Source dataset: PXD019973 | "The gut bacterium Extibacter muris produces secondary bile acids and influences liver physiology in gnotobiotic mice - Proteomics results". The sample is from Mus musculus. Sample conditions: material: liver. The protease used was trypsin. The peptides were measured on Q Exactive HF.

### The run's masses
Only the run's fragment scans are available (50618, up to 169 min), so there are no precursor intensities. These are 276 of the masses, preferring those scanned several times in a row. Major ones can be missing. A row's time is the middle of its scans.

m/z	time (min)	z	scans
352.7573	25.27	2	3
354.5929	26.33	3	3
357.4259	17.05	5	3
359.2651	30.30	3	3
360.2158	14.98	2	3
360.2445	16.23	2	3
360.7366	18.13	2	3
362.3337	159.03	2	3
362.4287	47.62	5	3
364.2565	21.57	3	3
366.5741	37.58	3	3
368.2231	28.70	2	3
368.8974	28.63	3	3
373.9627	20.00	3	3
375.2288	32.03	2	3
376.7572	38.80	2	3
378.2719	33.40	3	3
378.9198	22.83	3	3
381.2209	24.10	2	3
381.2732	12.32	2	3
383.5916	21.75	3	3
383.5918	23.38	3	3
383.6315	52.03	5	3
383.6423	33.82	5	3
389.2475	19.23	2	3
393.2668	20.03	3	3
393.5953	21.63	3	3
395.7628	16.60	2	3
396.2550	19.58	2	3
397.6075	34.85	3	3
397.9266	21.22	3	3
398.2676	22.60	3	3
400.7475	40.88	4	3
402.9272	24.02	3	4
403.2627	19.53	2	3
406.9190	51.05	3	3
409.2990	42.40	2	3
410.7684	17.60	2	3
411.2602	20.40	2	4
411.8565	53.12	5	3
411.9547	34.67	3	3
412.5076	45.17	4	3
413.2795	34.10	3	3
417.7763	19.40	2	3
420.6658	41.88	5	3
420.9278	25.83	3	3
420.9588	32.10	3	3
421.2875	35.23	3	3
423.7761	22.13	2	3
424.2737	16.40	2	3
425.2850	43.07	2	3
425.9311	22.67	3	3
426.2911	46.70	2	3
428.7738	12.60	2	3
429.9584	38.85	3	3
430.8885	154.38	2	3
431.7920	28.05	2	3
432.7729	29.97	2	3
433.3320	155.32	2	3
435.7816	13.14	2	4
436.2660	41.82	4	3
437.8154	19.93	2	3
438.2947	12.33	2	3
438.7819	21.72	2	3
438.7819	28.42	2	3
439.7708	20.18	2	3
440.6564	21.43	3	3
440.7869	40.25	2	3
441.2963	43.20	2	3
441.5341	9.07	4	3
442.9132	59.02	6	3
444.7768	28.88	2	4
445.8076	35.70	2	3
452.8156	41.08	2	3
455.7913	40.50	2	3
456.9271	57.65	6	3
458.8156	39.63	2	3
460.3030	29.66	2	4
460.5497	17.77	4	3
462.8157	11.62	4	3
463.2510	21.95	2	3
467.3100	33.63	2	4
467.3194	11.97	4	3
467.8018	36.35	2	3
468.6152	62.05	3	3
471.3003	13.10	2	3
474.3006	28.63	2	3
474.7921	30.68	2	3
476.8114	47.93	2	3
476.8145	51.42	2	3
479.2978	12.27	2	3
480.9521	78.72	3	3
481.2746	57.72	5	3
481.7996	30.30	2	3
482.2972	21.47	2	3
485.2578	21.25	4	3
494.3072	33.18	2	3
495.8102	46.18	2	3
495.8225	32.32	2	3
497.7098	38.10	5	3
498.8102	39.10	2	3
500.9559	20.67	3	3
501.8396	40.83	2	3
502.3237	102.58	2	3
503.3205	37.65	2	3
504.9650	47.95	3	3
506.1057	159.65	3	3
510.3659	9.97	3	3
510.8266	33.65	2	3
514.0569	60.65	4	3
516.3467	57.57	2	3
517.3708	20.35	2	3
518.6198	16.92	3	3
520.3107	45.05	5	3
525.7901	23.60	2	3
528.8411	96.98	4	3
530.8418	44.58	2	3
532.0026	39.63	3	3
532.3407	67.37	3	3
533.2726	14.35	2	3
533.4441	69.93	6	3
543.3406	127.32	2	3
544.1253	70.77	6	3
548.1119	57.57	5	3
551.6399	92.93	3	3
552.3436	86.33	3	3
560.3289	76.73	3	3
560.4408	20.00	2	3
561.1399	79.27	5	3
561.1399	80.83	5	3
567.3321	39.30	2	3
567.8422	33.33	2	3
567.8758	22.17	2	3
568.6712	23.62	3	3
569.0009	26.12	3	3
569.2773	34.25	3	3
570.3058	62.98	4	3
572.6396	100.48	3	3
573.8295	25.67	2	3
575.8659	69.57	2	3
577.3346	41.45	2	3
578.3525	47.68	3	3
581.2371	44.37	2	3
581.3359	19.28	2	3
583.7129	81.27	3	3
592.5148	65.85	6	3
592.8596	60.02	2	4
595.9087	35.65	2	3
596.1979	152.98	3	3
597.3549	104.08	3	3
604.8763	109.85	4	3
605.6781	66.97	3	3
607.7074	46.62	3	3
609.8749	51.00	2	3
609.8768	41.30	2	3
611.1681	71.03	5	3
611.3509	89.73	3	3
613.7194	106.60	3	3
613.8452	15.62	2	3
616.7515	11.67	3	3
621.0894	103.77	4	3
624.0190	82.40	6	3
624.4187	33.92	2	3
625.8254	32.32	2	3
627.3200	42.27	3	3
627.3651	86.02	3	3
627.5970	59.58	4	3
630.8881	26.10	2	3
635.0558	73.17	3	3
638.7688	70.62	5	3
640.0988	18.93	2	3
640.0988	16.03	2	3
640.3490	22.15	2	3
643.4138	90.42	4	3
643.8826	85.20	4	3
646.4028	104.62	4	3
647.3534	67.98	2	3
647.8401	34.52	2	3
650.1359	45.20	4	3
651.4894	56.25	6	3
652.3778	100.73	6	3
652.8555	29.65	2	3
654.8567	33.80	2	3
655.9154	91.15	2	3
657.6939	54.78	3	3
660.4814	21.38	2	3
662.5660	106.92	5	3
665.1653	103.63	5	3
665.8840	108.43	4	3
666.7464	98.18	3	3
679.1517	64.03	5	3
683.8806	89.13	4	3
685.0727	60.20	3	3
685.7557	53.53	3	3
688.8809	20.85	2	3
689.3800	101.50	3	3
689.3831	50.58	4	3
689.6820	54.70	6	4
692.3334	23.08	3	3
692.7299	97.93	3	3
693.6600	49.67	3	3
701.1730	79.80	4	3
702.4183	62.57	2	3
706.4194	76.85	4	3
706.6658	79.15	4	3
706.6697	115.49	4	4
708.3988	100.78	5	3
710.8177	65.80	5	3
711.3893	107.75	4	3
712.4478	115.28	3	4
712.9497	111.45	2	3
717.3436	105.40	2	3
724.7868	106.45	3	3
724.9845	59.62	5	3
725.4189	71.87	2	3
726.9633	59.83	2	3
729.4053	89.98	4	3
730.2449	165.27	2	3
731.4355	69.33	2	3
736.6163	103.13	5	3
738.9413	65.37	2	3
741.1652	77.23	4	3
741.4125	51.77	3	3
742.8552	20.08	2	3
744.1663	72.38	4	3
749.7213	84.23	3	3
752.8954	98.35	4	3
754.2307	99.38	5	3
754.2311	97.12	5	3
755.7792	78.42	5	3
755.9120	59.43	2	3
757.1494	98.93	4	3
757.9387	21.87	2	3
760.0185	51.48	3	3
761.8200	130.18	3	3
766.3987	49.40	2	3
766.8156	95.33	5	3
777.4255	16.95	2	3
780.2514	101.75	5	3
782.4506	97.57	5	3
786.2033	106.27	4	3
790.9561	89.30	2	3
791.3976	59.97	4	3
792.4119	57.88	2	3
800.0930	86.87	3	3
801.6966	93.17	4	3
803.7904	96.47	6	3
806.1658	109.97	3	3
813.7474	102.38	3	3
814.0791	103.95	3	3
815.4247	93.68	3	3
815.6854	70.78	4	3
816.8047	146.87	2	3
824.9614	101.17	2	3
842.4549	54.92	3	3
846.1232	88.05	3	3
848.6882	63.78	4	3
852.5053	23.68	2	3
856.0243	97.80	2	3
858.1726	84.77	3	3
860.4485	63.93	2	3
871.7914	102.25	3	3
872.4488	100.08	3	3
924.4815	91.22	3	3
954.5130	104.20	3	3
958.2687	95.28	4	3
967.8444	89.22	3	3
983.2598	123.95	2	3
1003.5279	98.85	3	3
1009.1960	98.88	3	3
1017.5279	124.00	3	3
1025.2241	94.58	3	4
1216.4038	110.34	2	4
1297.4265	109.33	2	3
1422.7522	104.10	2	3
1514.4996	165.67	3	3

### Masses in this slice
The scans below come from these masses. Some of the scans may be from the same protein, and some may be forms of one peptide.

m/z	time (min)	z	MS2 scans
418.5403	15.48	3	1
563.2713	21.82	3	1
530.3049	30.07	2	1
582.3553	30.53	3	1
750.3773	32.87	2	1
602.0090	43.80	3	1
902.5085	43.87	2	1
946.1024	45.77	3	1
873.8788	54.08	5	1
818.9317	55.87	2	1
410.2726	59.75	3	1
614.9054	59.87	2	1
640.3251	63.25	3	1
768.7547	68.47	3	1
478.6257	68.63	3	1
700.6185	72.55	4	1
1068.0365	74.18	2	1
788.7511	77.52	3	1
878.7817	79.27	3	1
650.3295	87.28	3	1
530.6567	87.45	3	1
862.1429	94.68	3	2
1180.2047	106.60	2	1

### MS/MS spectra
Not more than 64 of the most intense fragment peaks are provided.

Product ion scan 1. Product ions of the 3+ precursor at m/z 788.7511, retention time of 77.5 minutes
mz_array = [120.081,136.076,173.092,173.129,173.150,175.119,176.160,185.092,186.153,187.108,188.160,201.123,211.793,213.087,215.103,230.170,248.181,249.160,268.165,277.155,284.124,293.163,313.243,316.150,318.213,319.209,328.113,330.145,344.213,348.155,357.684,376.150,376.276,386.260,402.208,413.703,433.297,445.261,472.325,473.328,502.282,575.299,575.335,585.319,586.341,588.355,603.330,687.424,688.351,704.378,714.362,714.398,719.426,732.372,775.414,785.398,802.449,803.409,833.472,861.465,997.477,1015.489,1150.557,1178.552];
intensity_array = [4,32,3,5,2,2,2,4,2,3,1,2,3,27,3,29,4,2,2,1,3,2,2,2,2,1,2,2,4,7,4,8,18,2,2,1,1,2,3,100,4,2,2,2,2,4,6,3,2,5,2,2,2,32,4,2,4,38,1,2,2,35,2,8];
Matched peaks:
y1 376.276
y2 473.328
y3 588.355
y4 687.424
y5 802.449
b1 344.213
b2 445.261
b3 502.282
b4 603.330
b5 732.372
b6 803.409
b8 1015.489
b9 1178.552
b4-H2O 585.319
b5-H2O 714.362
b6-H2O 785.398
b8-H2O 997.477
a4 575.335
a5 704.378
a6 775.414
a9 1150.557
internal-AT 173.092
internal-TV-CO 173.129
internal-PD-CO 185.092
internal-VD-CO 187.108
internal-TV 201.123
internal-PD 213.087
internal-VD 215.103
internal-YL-CO 249.160
internal-YL 277.155
internal-APD 284.124
internal-TVD 316.150
internal-PDY 376.150
Y immonium 136.076
tag ion 230.170
Peptide: [+229.1629]-NTGTEAPDYLATVDVDPK[+229.1629] 0.99

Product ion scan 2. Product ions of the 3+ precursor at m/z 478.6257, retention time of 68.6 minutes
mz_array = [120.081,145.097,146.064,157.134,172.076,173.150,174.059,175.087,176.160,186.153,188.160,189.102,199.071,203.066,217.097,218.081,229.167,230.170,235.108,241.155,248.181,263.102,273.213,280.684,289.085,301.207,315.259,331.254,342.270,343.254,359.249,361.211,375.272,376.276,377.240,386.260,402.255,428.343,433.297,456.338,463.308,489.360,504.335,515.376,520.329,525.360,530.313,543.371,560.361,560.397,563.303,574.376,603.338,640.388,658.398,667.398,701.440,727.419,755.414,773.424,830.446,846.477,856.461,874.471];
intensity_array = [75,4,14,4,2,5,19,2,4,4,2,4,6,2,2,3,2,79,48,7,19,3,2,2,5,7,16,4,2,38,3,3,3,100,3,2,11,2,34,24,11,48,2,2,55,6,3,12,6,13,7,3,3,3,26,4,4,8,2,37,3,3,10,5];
Matched peaks:
y1 376.276
y2 489.360
y3 560.397
b1 343.254
b2 456.338
b3 543.371
b4 658.398
b5 773.424
b6 874.471
y1-NH3 359.249
b3-H2O 525.360
b4-H2O 640.388
b5-H2O 755.414
b6-H2O 856.461
a1 315.259
a2 428.343
a3 515.376
a6 846.477
internal-SD 203.066
tag ion 230.170
Peptide: [+229.1629]-ILSDDTALK[+229.1629] 0.99

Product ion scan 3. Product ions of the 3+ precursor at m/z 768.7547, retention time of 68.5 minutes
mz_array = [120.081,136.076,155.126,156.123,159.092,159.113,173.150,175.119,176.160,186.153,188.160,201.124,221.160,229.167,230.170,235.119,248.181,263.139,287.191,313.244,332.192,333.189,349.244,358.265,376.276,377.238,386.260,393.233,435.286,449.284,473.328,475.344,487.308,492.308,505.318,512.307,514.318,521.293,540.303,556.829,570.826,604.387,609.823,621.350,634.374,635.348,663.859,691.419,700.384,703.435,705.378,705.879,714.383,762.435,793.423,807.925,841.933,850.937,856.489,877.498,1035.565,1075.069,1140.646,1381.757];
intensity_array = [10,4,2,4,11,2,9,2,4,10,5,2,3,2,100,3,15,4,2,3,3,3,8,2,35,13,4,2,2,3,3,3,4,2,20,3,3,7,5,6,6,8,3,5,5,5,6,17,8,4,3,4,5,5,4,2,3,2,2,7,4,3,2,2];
Matched peaks:
y1 376.276
y2 505.318
y3 604.387
y4 691.419
y5 877.498
y7 1035.565
b1 377.238
b2 540.303
b3^2+ 449.284
b5 1140.646
b5^2+ 570.826
b6^2+ 635.348
b7^2+ 663.859
b8^2+ 714.383
b10^2+ 850.937
y1-H2O 358.265
y2-H2O 487.308
b8-H2O^2+ 705.378
b10-H2O^2+ 841.933
a1 349.244
a2 512.307
F immonium 120.081
Y immonium 136.076
W immonium 159.092
tag ion 230.170
b8-H2O^2+ isotope 705.879
Peptide: [+229.1629]-FYK[+229.1629]NEEGTWSVEK[+229.1629] 0.99

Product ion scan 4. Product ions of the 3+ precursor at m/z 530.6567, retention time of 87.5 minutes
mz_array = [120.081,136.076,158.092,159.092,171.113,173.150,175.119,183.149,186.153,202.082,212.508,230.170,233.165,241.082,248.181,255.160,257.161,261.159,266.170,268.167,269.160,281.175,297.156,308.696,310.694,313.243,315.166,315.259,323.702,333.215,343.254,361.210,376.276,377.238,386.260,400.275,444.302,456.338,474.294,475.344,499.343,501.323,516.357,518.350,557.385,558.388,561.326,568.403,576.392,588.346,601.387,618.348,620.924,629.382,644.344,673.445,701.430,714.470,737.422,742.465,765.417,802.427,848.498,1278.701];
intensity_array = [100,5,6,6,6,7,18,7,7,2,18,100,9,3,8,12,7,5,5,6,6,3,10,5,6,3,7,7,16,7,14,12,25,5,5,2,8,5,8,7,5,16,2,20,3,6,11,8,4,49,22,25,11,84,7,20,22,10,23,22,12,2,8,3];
Matched peaks:
y1 175.119
y6 588.346
y7 701.430
y8 848.498
b1 343.254
b2 444.302
b3 501.323
b4 629.382
b5 742.465
y1-NH3 158.092
y2-NH3 257.161
a1 315.259
a4 601.387
a5 714.470
internal-LG 171.113
internal-GGS 202.082
internal-IF-CO 233.165
internal-IF 261.159
internal-LGGS 315.166
F immonium 120.081
tag ion 230.170
Peptide: [+229.1629]-LTGQIFLGGSIVR 0.99

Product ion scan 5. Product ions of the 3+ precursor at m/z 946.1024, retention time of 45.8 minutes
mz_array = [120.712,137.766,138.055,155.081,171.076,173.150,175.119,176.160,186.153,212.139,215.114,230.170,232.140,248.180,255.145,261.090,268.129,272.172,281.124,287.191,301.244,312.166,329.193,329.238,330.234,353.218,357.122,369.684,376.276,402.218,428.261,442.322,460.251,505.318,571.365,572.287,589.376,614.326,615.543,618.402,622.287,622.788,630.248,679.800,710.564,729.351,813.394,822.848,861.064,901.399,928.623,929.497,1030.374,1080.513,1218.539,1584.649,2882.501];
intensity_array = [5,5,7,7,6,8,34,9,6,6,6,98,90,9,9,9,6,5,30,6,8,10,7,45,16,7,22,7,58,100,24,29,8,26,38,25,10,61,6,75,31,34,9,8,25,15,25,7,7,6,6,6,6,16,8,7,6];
Matched peaks:
y1 175.119
y2 272.172
y3 329.193
y4 428.261
y6 614.326
y7 729.351
y9 901.399
y12^2+ 622.287
y13^2+ 679.800
b1 287.191
b2 402.218
b4 572.287
b7 813.394
b10 1080.513
y2-NH3 255.145
y3-NH3 312.166
internal-P[+15.9949]GP 268.129
tag ion 230.170
y12^2+ isotope 622.788
Peptide: [+229.1629]-GDP[+15.9949]GPSGPP[+15.9949]GIP[+15.9949]GDDGERGDDGEVGPR 0.70

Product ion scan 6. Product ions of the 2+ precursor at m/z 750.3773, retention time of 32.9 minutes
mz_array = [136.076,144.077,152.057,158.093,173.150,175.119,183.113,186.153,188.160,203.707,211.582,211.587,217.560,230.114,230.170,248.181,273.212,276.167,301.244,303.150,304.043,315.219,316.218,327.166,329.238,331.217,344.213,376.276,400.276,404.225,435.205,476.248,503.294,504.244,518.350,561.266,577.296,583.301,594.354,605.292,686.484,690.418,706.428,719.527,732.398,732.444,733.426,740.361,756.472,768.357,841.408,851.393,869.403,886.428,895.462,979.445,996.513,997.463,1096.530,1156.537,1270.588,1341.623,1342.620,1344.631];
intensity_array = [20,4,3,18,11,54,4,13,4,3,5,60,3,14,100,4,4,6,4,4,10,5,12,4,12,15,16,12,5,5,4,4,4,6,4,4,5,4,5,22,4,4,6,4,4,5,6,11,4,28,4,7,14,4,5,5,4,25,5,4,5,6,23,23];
Matched peaks:
y1 175.119
y2 276.167
y3 404.225
y4 503.294
y6 732.398
y7 895.462
y8 996.513
y9 1156.537
b1 344.213
b2 504.244
b3 605.292
b4 768.357
b5 869.403
b6 997.463
b7 1096.530
y1-NH3 158.093
b5-H2O 851.393
b6-H2O 979.445
a1 316.218
a2 476.248
a3 577.296
a4 740.361
a5 841.408
Y immonium 136.076
tag ion 230.170
Peptide: [+229.1629]-NC[+57.0215]TYTQVQTR 0.99

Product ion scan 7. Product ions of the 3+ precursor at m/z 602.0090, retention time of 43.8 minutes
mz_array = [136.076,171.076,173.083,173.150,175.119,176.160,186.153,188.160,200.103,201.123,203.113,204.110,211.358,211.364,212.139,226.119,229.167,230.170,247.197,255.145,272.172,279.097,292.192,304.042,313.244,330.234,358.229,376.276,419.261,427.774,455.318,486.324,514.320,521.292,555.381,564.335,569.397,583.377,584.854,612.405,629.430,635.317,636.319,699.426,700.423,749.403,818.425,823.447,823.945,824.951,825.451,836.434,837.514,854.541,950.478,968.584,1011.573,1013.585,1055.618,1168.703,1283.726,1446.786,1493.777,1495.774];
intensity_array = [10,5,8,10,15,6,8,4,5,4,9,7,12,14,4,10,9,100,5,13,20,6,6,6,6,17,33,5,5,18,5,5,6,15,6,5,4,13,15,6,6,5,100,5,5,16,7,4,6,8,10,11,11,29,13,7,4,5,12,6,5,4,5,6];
Matched peaks:
y1 175.119
y2 272.172
y3 629.430
y5 854.541
y5^2+ 427.774
y6 968.584
y7 1055.618
y8 1168.703
y8^2+ 584.854
y9 1283.726
y10 1446.786
b1 358.229
b2 521.292
b3 636.319
b4 749.403
b5 836.434
b6 950.478
y2-NH3 255.145
y3-NH3 612.405
y5-NH3 837.514
y5-NH3^2+ 419.261
b5-H2O 818.425
a1 330.234
internal-IS 201.123
internal-PQ 226.119
internal-YD 279.097
internal-K[+229.1629]P 455.318
internal-QK[+229.1629] 486.324
internal-PQK[+229.1629] 583.377
Y immonium 136.076
tag ion 230.170
Peptide: [+229.1629]-QYDISNPQK[+229.1629]PR 0.99

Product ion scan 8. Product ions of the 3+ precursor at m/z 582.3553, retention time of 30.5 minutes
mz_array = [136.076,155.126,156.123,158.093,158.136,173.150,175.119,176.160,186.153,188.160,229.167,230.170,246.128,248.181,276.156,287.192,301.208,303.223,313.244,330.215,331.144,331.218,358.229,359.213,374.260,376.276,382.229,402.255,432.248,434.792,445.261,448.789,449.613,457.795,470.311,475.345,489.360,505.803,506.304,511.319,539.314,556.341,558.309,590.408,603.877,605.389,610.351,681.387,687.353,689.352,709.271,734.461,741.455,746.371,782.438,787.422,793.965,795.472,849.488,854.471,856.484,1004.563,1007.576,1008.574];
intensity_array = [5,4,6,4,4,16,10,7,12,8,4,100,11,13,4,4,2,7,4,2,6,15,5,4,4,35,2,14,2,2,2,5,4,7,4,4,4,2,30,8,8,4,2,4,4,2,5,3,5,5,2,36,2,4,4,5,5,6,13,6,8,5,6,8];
Matched peaks:
y1 376.276
y2 489.360
y3 590.408
y5 734.461
y6 849.488
y7^2+ 603.877
b1 331.218
b2 402.255
b3 539.314
b4^2+ 448.789
b5^2+ 506.304
y3-NH3^2+ 287.192
y4-H2O^2+ 330.215
a1 303.223
a2 374.260
a3 511.319
internal-HK[+229.1629]N[+0.9840] 610.351
internal-AHK[+229.1629]N[+0.9840] 681.387
tag ion 230.170
Peptide: [+229.1629]-TAHK[+229.1629]N[+0.9840]GSTLK[+229.1629] 0.99

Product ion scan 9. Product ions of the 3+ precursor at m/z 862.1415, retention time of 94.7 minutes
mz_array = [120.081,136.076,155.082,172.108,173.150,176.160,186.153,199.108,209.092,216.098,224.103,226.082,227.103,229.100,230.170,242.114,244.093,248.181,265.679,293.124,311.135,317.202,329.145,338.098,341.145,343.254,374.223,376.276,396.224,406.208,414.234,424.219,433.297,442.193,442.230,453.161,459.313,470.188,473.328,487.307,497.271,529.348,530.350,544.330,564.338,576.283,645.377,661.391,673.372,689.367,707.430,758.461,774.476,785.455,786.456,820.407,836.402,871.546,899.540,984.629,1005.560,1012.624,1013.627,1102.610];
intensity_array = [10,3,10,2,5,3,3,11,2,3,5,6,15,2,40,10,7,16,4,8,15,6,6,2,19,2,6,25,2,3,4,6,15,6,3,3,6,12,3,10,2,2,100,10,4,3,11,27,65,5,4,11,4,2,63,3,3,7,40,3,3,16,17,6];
Matched peaks:
y1 376.276
y2 433.297
y3 530.350
y3^2+ 265.679
y4 661.391
y5 774.476
y8 1005.560
y9 1102.610
b1 317.202
b2 374.223
b3 487.307
b4 544.330
b5 673.372
b6 786.456
b7 899.540
b8 1012.624
a3 459.313
a5 645.377
a6 758.461
a7 871.546
a8 984.629
internal-PG 155.082
internal-PE-CO 199.108
internal-PE-H2O 209.092
internal-EN-CO 216.098
internal-PGS-H2O 224.103
internal-EN-H2O 226.082
internal-PE 227.103
internal-MP 229.100
internal-PGS 242.114
internal-EN 244.093
internal-PGSS 329.145
internal-PEN 341.145
internal-PGSSI 442.230
internal-PENE 470.188
tag ion 230.170
b8 isotope 1013.627
Peptide: [+229.1629]-SGLGELILPENEPGSSIMPGK[+229.1629] at M+1 0.85

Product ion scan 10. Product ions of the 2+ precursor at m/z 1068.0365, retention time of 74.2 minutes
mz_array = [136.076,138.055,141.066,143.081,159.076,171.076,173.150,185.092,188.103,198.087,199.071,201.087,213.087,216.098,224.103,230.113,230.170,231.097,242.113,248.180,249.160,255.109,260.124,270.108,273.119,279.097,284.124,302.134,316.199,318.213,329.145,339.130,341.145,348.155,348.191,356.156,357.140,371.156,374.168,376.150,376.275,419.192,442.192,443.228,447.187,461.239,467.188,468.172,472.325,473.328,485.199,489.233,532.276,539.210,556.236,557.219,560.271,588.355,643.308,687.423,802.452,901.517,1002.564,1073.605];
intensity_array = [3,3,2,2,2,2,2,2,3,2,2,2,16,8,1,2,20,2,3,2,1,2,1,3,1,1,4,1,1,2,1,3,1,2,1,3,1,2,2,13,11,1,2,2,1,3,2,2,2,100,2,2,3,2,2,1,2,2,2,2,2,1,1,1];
Against scan 1, this peptide measures about 229.17 Da lighter. Recurring here: scan 1's y1, y2, y3, y4 and y5.
Matched peaks:
y1 376.275
y2 473.328
y3 588.355
y4 687.423
y5 802.452
y6 901.517
y7 1002.564
y8 1073.605
b2 216.098
b3 273.119
b4 374.168
b2-H2O 198.087
b2-NH3 199.071
b3-H2O 255.109
b4-H2O 356.156
b4-NH3 357.140
b5-H2O 485.199
b6-H2O 556.236
b6-NH3 557.219
a2 188.103
internal-TG-H2O 141.066
internal-TG 159.076
internal-PD-CO 185.092
internal-EA 201.087
internal-PD 213.087
internal-TE 231.097
internal-TGT-H2O 242.113
internal-TGT 260.124
internal-DY 279.097
internal-APD 284.124
internal-TEA 302.134
internal-YLA 348.191
internal-PDY 376.150
internal-APDY 447.187
internal-PDYL 489.233
internal-PDYLA 560.271
Y immonium 136.076
tag ion 230.170
Peptide: NTGTEAPDYLATVDVDPK[+229.1629] 0.99

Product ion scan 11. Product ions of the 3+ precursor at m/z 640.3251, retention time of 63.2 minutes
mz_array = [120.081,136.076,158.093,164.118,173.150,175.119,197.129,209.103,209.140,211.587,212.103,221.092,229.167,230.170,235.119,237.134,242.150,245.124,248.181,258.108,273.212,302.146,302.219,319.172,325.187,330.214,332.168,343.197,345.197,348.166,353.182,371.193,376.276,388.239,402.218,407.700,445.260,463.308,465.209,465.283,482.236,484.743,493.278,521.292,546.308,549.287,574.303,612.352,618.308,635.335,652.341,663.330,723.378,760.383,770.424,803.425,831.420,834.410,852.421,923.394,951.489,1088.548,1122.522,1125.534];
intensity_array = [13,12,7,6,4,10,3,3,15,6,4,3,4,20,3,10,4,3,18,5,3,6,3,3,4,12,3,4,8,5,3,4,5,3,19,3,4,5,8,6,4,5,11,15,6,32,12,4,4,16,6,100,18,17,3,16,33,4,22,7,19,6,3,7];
Matched peaks:
y1 175.119
y3 319.172
y4 482.236
y6 652.341
y7 723.378
y8 852.421
y9 951.489
y10 1088.548
b1 345.197
b2 402.218
b3 549.287
b4 663.330
b5 760.383
b6 831.420
b7^2+ 484.743
y1-NH3 158.093
y2-NH3 245.124
y3-NH3 302.146
y4-NH3 465.209
y8-H2O 834.410
a3 521.292
a4 635.335
a6 803.425
internal-AH 209.103
internal-HV-CO 209.140
internal-NP 212.103
internal-YG 221.092
internal-HV 237.134
internal-AGL 242.150
internal-EAG 258.108
internal-EAGL 371.193
F immonium 120.081
Y immonium 136.076
tag ion 230.170
Peptide: [+229.1629]-DGFNPAHVEAGLYGSR 0.99

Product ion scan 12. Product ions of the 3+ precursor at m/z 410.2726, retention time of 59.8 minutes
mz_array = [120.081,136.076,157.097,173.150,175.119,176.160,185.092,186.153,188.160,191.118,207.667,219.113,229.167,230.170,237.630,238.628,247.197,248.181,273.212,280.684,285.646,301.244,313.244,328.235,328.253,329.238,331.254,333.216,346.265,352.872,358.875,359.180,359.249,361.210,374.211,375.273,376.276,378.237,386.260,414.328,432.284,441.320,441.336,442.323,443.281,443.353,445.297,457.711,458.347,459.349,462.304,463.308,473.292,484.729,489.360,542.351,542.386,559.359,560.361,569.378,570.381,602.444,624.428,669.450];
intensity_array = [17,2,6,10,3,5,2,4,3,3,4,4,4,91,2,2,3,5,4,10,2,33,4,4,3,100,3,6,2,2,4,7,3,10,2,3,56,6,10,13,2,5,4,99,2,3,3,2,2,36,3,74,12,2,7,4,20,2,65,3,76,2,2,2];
Matched peaks:
y1 376.276
y2 463.308
y3 560.361
y3^2+ 280.684
b1 329.238
b2 442.323
b3 570.381
b4 669.450
y1-NH3 359.249
y2-H2O 445.297
y3-H2O 542.351
a1 301.244
a2 414.328
a3 542.386
internal-PS-CO 157.097
internal-PS 185.092
tag ion 230.170
Peptide: [+229.1629]-VIQVPSK[+229.1629] 0.99

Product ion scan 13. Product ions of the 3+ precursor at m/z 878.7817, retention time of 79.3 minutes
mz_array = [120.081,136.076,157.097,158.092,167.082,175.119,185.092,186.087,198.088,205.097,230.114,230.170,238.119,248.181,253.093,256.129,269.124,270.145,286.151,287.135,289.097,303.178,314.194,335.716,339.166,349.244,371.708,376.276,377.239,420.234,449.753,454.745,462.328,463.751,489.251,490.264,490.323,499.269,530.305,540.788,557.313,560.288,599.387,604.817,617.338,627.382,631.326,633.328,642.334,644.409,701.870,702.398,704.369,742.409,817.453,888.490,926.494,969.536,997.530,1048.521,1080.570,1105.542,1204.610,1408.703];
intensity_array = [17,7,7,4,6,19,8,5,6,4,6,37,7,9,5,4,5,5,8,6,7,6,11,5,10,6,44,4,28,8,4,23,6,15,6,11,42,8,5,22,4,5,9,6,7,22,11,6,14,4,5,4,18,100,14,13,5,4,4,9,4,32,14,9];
Matched peaks:
y1 175.119
y2 303.178
y4 530.305
y5 617.338
y6 704.369
y7 817.453
y8 888.490
y9 1048.521
y10 1105.542
y11 1204.610
y13 1408.703
b1 377.239
b2 490.323
b3 627.382
b3^2+ 314.194
b4 742.409
b4^2+ 371.708
b5^2+ 420.234
b6 926.494
b6^2+ 463.751
b7 997.530
b7^2+ 499.269
b10^2+ 642.334
y1-NH3 158.092
y2-NH3 286.151
b6-H2O^2+ 454.745
b7-H2O^2+ 490.264
b8-H2O 1080.570
b8-H2O^2+ 540.788
b9-H2O^2+ 604.817
b10-H2O^2+ 633.328
a1 349.244
a2 462.328
a3 599.387
a7 969.536
internal-VG 157.097
internal-PS-H2O 167.082
internal-PS 185.092
internal-QG 186.087
internal-GF 205.097
internal-TQ 230.114
internal-PSA-H2O 238.119
internal-HD 253.093
internal-PSA 256.129
internal-TQG-H2O 269.124
internal-TQG 287.135
internal-GC[+57.0215]A 289.097
F immonium 120.081
tag ion 230.170
Peptide: [+229.1629]-FLHDPSATQGFVGC[+57.0215]ALSSNIQR 0.99

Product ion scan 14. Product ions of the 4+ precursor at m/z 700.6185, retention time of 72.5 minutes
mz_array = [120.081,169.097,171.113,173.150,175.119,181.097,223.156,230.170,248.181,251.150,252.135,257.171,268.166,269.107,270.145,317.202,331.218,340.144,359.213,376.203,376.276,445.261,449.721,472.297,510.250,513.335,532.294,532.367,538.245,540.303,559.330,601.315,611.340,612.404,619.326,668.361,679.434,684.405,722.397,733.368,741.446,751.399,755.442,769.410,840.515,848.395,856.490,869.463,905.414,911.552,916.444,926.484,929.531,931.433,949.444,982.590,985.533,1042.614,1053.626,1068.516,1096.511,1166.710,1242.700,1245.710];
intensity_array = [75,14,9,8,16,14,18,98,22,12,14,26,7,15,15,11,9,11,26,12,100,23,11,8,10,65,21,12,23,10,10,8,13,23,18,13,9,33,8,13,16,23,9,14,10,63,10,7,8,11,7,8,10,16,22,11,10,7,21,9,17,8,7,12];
Matched peaks:
y1 376.276
y2 513.335
y2^2+ 257.171
y3 612.404
y4 741.446
y5 840.515
y6 911.552
y7 982.590
y8 1053.626
y9 1166.710
b1 317.202
b2 445.261
b3 532.294
b4 619.326
b5 733.368
b6 848.395
b7 949.444
b8 1096.511
b4-H2O 601.315
b7-H2O 931.433
a8 1068.516
internal-AV 171.113
internal-HI-CO 223.156
internal-HI 251.150
internal-PTA-H2O 252.135
internal-MH 269.107
internal-PTA 270.145
internal-AMH 340.144
internal-PTAMH 538.245
F immonium 120.081
tag ion 230.170
Peptide: [+229.1629]-SQSSNDTFPTAMHIAAAVEVHK[+229.1629] 0.99

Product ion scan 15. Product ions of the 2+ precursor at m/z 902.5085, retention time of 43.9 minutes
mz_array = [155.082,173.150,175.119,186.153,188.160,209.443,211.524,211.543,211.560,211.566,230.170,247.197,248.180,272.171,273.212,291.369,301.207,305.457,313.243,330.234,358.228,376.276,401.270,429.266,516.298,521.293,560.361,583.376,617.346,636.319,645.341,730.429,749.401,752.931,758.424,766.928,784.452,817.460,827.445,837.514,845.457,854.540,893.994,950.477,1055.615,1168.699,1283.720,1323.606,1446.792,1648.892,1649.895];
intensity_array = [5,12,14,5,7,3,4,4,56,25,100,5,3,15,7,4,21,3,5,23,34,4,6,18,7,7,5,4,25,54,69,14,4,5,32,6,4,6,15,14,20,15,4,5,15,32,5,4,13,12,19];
The same neutral mass as scan 7, at another charge and at about the same time. Recurring here: scan 7's b6, y1, y2, y5, y7, y8, y9 and y10.
Matched peaks:
y1 175.119
y2 272.171
y5 854.540
y7 1055.615
y8 1168.699
y9 1283.720
y10 1446.792
b1 358.228
b2 521.293
b3 636.319
b4 749.401
b6 950.477
b9^2+ 766.928
y5-NH3 837.514
a1 330.234
prec-NH3^2+ 893.994
internal-PQK[+229.1629] 583.376
tag ion 230.170
Peptide: [+229.1629]-QYDISNPQK[+229.1629]PR 0.99

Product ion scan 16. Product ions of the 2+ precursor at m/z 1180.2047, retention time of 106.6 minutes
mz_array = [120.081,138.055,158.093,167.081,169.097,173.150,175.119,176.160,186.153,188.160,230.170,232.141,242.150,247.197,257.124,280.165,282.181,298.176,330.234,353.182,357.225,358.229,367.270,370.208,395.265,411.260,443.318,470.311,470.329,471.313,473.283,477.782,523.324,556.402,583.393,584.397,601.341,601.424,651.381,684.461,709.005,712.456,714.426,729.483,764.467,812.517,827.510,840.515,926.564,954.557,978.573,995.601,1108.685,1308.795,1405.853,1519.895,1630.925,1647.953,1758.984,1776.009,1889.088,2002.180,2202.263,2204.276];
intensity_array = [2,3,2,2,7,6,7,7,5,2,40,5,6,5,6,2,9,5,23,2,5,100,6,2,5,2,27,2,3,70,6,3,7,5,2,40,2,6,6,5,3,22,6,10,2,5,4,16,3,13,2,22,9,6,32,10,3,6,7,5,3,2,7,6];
Matched peaks:
y1 175.119
y2 232.141
y4 473.283
y5 601.341
y6 714.426
y7 827.510
y9 995.601
y10 1108.685
y12 1308.795
y13 1405.853
y14 1519.895
y15 1647.953
y16 1776.009
y17 1889.088
y18 2002.180
b1 358.229
b2 471.313
b3 584.397
b4 712.456
b5 840.515
b6 954.557
y1-NH3 158.093
y9-NH3 978.573
y15-NH3 1630.925
y16-NH3 1758.984
a1 330.234
a2 443.318
a3 556.402
a4 684.461
a5 812.517
a6 926.564
internal-PA 169.097
internal-IQ 242.150
internal-QQ 257.124
internal-PSL-H2O 280.165
internal-LPA 282.181
internal-PSL 298.176
internal-IQQ 370.208
internal-LLPA 395.265
internal-PSLL 411.260
internal-PALLQ 523.324
internal-PALLQQ 651.381
tag ion 230.170
Peptide: [+229.1629]-QIIQQNPSLLPALLQQIGR 0.99

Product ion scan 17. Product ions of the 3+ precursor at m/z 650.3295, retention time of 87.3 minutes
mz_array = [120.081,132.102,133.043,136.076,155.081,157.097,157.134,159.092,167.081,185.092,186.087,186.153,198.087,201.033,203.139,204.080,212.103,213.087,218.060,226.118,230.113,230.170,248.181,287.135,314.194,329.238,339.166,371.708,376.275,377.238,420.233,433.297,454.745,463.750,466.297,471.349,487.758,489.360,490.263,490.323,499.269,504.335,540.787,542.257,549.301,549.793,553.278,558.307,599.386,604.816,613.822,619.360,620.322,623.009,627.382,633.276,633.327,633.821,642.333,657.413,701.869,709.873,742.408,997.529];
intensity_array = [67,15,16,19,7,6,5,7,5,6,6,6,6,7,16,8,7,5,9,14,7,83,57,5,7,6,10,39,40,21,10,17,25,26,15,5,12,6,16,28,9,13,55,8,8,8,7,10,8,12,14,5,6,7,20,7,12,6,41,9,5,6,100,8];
Relative to scan 13, the neutral mass is about 685.36 Da lighter. The peaks in common include that scan's b3^2+, b4, b4^2+, b5^2+, b6^2+, b7, b7^2+ and b10^2+. Moved by the same mass: that scan's y7 to 132.102 (y1 here), y8 to 203.139 (y2 here).
Matched peaks:
y1 132.102
y2 203.139
b1 377.238
b2 490.323
b3 627.382
b3^2+ 314.194
b4 742.408
b4^2+ 371.708
b5^2+ 420.233
b6^2+ 463.750
b7 997.529
b7^2+ 499.269
b8^2+ 549.793
b9^2+ 613.822
b10^2+ 642.333
b6-H2O^2+ 454.745
b7-H2O^2+ 490.263
b8-H2O^2+ 540.787
b9-H2O^2+ 604.816
b10-H2O^2+ 633.327
b10-NH3^2+ 633.821
a3 599.386
internal-VG 157.097
internal-PS-H2O 167.081
internal-PS 185.092
internal-QG 186.087
internal-TQ-H2O 212.103
internal-DP 213.087
internal-GC[+57.0215] 218.060
internal-TQ 230.113
internal-TQG 287.135
internal-PSATQG 542.257
F immonium 120.081
C(cam) immonium 133.043
tag ion 230.170
Peptide: [+229.1629]-FLHDPSATQGFVGC[+57.0215]AL 0.99

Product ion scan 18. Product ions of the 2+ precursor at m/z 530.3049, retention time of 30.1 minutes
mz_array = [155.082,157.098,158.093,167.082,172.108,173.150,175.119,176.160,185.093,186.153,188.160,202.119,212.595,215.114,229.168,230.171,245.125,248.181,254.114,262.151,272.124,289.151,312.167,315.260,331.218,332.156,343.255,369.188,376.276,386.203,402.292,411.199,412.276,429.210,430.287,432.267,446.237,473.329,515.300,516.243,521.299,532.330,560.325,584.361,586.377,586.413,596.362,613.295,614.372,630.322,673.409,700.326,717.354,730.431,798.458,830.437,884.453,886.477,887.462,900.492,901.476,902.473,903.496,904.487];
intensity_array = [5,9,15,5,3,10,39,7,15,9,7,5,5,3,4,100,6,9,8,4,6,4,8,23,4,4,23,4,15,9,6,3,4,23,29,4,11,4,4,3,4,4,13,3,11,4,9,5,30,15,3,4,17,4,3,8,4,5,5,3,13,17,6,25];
Matched peaks:
y1 175.119
y2 262.151
y4 446.237
y6 630.322
y7 717.354
b1 343.255
b2 430.287
b4 614.372
b6 798.458
y1-NH3 158.093
y2-NH3 245.125
y3-NH3 332.156
y4-NH3 429.210
y5-NH3 516.243
y6-NH3 613.295
y7-NH3 700.326
b2-H2O 412.276
b4-H2O 596.362
a1 315.260
a2 402.292
a4 586.377
prec-H2O^2+ 521.299
internal-SP-CO 157.098
internal-SP-H2O 167.082
internal-SP 185.093
internal-SPS-H2O 254.114
internal-SPS 272.124
tag ion 230.171
Peptide: [+229.1629]-LSPSPSSR 0.98

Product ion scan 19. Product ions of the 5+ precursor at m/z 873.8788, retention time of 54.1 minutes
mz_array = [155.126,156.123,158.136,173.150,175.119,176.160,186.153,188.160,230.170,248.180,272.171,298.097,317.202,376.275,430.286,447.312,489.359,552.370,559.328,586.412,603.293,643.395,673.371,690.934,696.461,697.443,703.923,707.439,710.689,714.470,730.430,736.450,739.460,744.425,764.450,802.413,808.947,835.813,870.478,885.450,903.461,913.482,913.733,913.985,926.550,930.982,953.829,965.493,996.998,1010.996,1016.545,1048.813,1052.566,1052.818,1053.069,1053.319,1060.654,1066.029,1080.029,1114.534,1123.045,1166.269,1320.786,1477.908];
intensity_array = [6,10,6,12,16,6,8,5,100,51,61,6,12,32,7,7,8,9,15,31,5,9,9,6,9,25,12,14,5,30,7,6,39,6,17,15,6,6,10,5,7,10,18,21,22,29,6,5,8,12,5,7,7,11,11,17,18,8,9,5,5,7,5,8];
Matched peaks:
y1 376.275
y2 489.359
y3 586.412
y4 714.470
y6 926.550
y8^2+ 690.934
y9 1477.908
y9^2+ 739.460
y13^2+ 1060.654
y13^3+ 707.439
y14^3+ 736.450
b1 317.202
b2 430.286
b3 559.328
b4 673.371
b5 802.413
b6 903.461
b7 1016.545
b9^2+ 744.425
b10^2+ 808.947
b12^2+ 930.982
b13^2+ 1010.996
b15^2+ 1123.045
y4-H2O 696.461
y4-NH3 697.443
b6-H2O 885.450
b15-NH3^2+ 1114.534
internal-C[+57.0215]H 298.097
internal-K[+229.1629]PP 552.370
internal-PTSK[+229.1629] 643.395
internal-PPK[+229.1629]PD 764.450
tag ion 230.170
Peptide: [+229.1629]-SLENETLNK[+229.1629]EEDC[+57.0215]HSPTSK[+229.1629]PPK[+229.1629]PDQPLK[+229.1629] at M+1 0.99

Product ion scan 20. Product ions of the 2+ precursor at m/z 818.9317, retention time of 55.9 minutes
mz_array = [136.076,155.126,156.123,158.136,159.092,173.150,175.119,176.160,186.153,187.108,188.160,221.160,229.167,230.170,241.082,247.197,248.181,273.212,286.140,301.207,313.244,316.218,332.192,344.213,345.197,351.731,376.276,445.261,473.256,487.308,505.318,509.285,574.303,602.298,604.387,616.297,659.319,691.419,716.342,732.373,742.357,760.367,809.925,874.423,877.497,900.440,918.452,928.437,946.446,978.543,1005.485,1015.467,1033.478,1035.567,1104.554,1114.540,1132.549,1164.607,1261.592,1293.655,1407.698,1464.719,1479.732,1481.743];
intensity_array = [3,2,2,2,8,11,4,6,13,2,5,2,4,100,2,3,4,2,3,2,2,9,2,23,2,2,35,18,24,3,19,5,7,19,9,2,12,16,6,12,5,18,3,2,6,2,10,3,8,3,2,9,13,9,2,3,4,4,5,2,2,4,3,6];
Against scan 3, this peptide measures about 667.39 Da lighter. The peaks in common include scan 3's y1, y2, y3, y4, y5 and y7. Moved by the same mass: scan 3's b5 to 473.256 (b2 here).
Matched peaks:
y1 376.276
y2 505.318
y3 604.387
y4 691.419
y5 877.497
y6 978.543
y7 1035.567
y8 1164.607
y9 1293.655
b1 344.213
b2 473.256
b3 602.298
b4 659.319
b5 760.367
b6 946.446
b7 1033.478
b8 1132.549
b9 1261.592
y2-H2O 487.308
y7-H2O^2+ 509.285
b5-H2O 742.357
b6-H2O 928.437
b7-H2O 1015.467
b8-H2O 1114.540
a1 316.218
a2 445.261
a3 574.303
a5 732.373
a6 918.452
a7 1005.485
a8 1104.554
prec-H2O^2+ 809.925
internal-SV 187.108
W immonium 159.092
tag ion 230.170
Peptide: [+229.1629]-NEEGTWSVEK[+229.1629] 0.99

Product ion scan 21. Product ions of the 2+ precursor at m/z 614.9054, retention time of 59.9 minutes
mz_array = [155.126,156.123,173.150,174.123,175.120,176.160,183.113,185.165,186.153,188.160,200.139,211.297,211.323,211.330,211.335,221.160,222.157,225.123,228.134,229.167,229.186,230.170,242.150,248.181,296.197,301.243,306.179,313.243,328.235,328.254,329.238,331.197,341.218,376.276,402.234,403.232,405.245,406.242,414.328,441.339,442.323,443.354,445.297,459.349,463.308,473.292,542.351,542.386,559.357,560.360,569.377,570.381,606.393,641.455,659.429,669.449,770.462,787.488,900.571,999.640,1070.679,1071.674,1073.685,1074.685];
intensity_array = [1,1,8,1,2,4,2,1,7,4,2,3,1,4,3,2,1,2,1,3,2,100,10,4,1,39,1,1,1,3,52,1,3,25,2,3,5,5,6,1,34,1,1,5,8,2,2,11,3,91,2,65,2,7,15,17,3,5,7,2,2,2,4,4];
Same neutral mass as scan 12, at another charge and at about the same time. Recurring here: scan 12's b1, b2, b3, b4, y1, y2 and y3.
Matched peaks:
y1 376.276
y2 463.308
y3 560.360
y4 659.429
y5 787.488
y6 900.571
b1 329.238
b2 442.323
b3 570.381
b4 669.449
y2-H2O 445.297
y3-H2O 542.351
y5-NH3 770.462
a1 301.243
a2 414.328
a3 542.386
a4 641.455
prec-NH3^2+ 606.393
internal-QV-CO 200.139
internal-QV 228.134
internal-IQ 242.150
internal-IQV 341.218
tag ion 230.170
Peptide: [+229.1629]-VIQVPSK[+229.1629] 0.99

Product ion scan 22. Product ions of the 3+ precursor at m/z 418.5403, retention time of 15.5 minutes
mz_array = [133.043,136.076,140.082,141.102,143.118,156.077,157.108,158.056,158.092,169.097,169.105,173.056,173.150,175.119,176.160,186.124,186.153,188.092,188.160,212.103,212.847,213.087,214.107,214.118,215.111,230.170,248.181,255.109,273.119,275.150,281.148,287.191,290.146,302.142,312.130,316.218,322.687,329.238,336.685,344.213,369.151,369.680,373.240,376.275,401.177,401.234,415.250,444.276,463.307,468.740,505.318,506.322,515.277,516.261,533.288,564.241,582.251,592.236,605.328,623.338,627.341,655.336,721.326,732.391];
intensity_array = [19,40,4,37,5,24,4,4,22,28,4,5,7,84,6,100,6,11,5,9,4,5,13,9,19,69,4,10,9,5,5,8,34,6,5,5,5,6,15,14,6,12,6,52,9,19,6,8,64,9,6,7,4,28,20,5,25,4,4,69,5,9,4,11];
Matched peaks:
y1 175.119
y2 290.146
y4 582.251
y5^2+ 369.680
b1 287.191
b2 344.213
b3 401.234
b4 516.261
b5^2+ 336.685
y1-H2O 157.108
y1-NH3 158.092
y2-NH3 273.119
y3-H2O 401.177
y4-H2O 564.241
y5-NH3 721.326
b5-NH3 655.336
a2 316.218
a3 373.240
Y immonium 136.076
tag ion 230.170
Peptide: [+229.1629]-GGGDRYEDR 0.99

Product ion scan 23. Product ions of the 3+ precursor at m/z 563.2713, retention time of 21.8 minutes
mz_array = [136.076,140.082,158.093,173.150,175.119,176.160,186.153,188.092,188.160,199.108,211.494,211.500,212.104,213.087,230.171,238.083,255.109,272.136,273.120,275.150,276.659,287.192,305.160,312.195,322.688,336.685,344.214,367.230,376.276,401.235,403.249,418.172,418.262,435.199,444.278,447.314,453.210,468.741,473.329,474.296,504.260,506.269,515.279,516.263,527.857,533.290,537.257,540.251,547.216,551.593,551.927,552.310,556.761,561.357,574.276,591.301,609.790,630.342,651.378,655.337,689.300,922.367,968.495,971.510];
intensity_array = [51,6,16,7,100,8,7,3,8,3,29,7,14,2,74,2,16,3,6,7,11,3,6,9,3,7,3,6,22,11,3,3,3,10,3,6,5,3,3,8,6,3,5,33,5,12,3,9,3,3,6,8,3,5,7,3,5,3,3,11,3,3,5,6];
Compared with scan 22, this peptide measures about 434.19 Da heavier. The peaks in common include scan 22's b1, b2, b3, b4, b5^2+ and y1.
Matched peaks:
y1 175.119
y3 453.210
y4^2+ 305.160
b1 287.192
b2 344.214
b3 401.235
b4 516.263
b5^2+ 336.685
b8^2+ 540.251
y1-NH3 158.093
y2-H2O 272.136
y2-NH3 273.120
y3-H2O 435.199
y4-H2O 591.301
b5-NH3 655.337
b9-NH3^2+ 609.790
Y immonium 136.076
tag ion 230.171
Peptide: [+229.1629]-GGGDRYEDRYDR 0.99

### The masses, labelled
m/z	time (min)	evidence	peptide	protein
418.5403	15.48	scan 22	[+229.1629]-GGGDRYEDR	Eif4b
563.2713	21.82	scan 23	[+229.1629]-GGGDRYEDRYDR	Eif4b
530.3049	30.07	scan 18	[+229.1629]-LSPSPSSR	Lmnb2 (or a close relative)
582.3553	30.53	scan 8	[+229.1629]-TAHK[+229.1629]N[+0.9840]GSTLK[+229.1629]	Fh
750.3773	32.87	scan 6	[+229.1629]-NC[+57.0215]TYTQVQTR	Tcea1 (or a close relative)
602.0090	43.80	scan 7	[+229.1629]-QYDISNPQK[+229.1629]PR	Selenbp2 (or a close relative)
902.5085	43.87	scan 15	[+229.1629]-QYDISNPQK[+229.1629]PR	Selenbp2 (or a close relative)
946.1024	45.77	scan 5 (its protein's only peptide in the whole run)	[+229.1629]-GDP[+15.9949]GPSGPP[+15.9949]GIP[+15.9949]GDDGERGDDGEVGPR (uncertain)	Col5a1, if the peptide is right (rests on one peptide)
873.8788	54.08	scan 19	[+229.1629]-SLENETLNK[+229.1629]EEDC[+57.0215]HSPTSK[+229.1629]PPK[+229.1629]PDQPLK[+229.1629] at M+1	Eif4b
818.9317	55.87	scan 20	[+229.1629]-NEEGTWSVEK[+229.1629]	Selenbp2
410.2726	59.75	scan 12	[+229.1629]-VIQVPSK[+229.1629]	Selenbp2 (or a close relative)
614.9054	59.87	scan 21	[+229.1629]-VIQVPSK[+229.1629]	Selenbp2 (or a close relative)
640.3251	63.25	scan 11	[+229.1629]-DGFNPAHVEAGLYGSR	Selenbp2 (or a close relative)
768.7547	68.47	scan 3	[+229.1629]-FYK[+229.1629]NEEGTWSVEK[+229.1629]	Selenbp2
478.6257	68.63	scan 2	[+229.1629]-ILSDDTALK[+229.1629]	Rad23b
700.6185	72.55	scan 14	[+229.1629]-SQSSNDTFPTAMHIAAAVEVHK[+229.1629]	Fh
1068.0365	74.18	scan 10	NTGTEAPDYLATVDVDPK[+229.1629]	Selenbp2 (or a close relative)
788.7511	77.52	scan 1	[+229.1629]-NTGTEAPDYLATVDVDPK[+229.1629]	Selenbp2 (or a close relative)
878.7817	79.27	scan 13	[+229.1629]-FLHDPSATQGFVGC[+57.0215]ALSSNIQR	Selenbp2 (or a close relative)
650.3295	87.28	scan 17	[+229.1629]-FLHDPSATQGFVGC[+57.0215]AL	Selenbp2 (or a close relative)
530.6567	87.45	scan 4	[+229.1629]-LTGQIFLGGSIVR	Selenbp2
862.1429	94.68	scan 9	[+229.1629]-SGLGELILPENEPGSSIMPGK[+229.1629] at M+1	Fh
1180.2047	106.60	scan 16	[+229.1629]-QIIQQNPSLLPALLQQIGR	Rad23b

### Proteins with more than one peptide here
- Scans 1, 3, 4, 7, 10, 11, 12, 13, 15, 17, 20 and 21: 9 peptides of Selenium-binding protein 2 (Selenbp2, Q63836). These scans cover residues 35-52, 212-227, 255-296 and 334-357 of its 472 residues. 6 of the peptides could also come from a close relative.
- Scans 2 and 16: 2 peptides of UV excision repair protein RAD23 homolog B (Rad23b, P54728). These scans cover residues 52-60 and 290-308 of its 416 residues.
- Scans 8, 9 and 14: 3 peptides of Fumarate hydratase, mitochondrial (Fh, P97807). These scans cover residues 181-202, 348-368 and 471-480 of its 507 residues.
- Scans 19, 22 and 23: 3 peptides of Eukaryotic translation initiation factor 4B (Eif4b, Q8BGD9). These scans cover residues 293-304 and 445-472 of its 611 residues.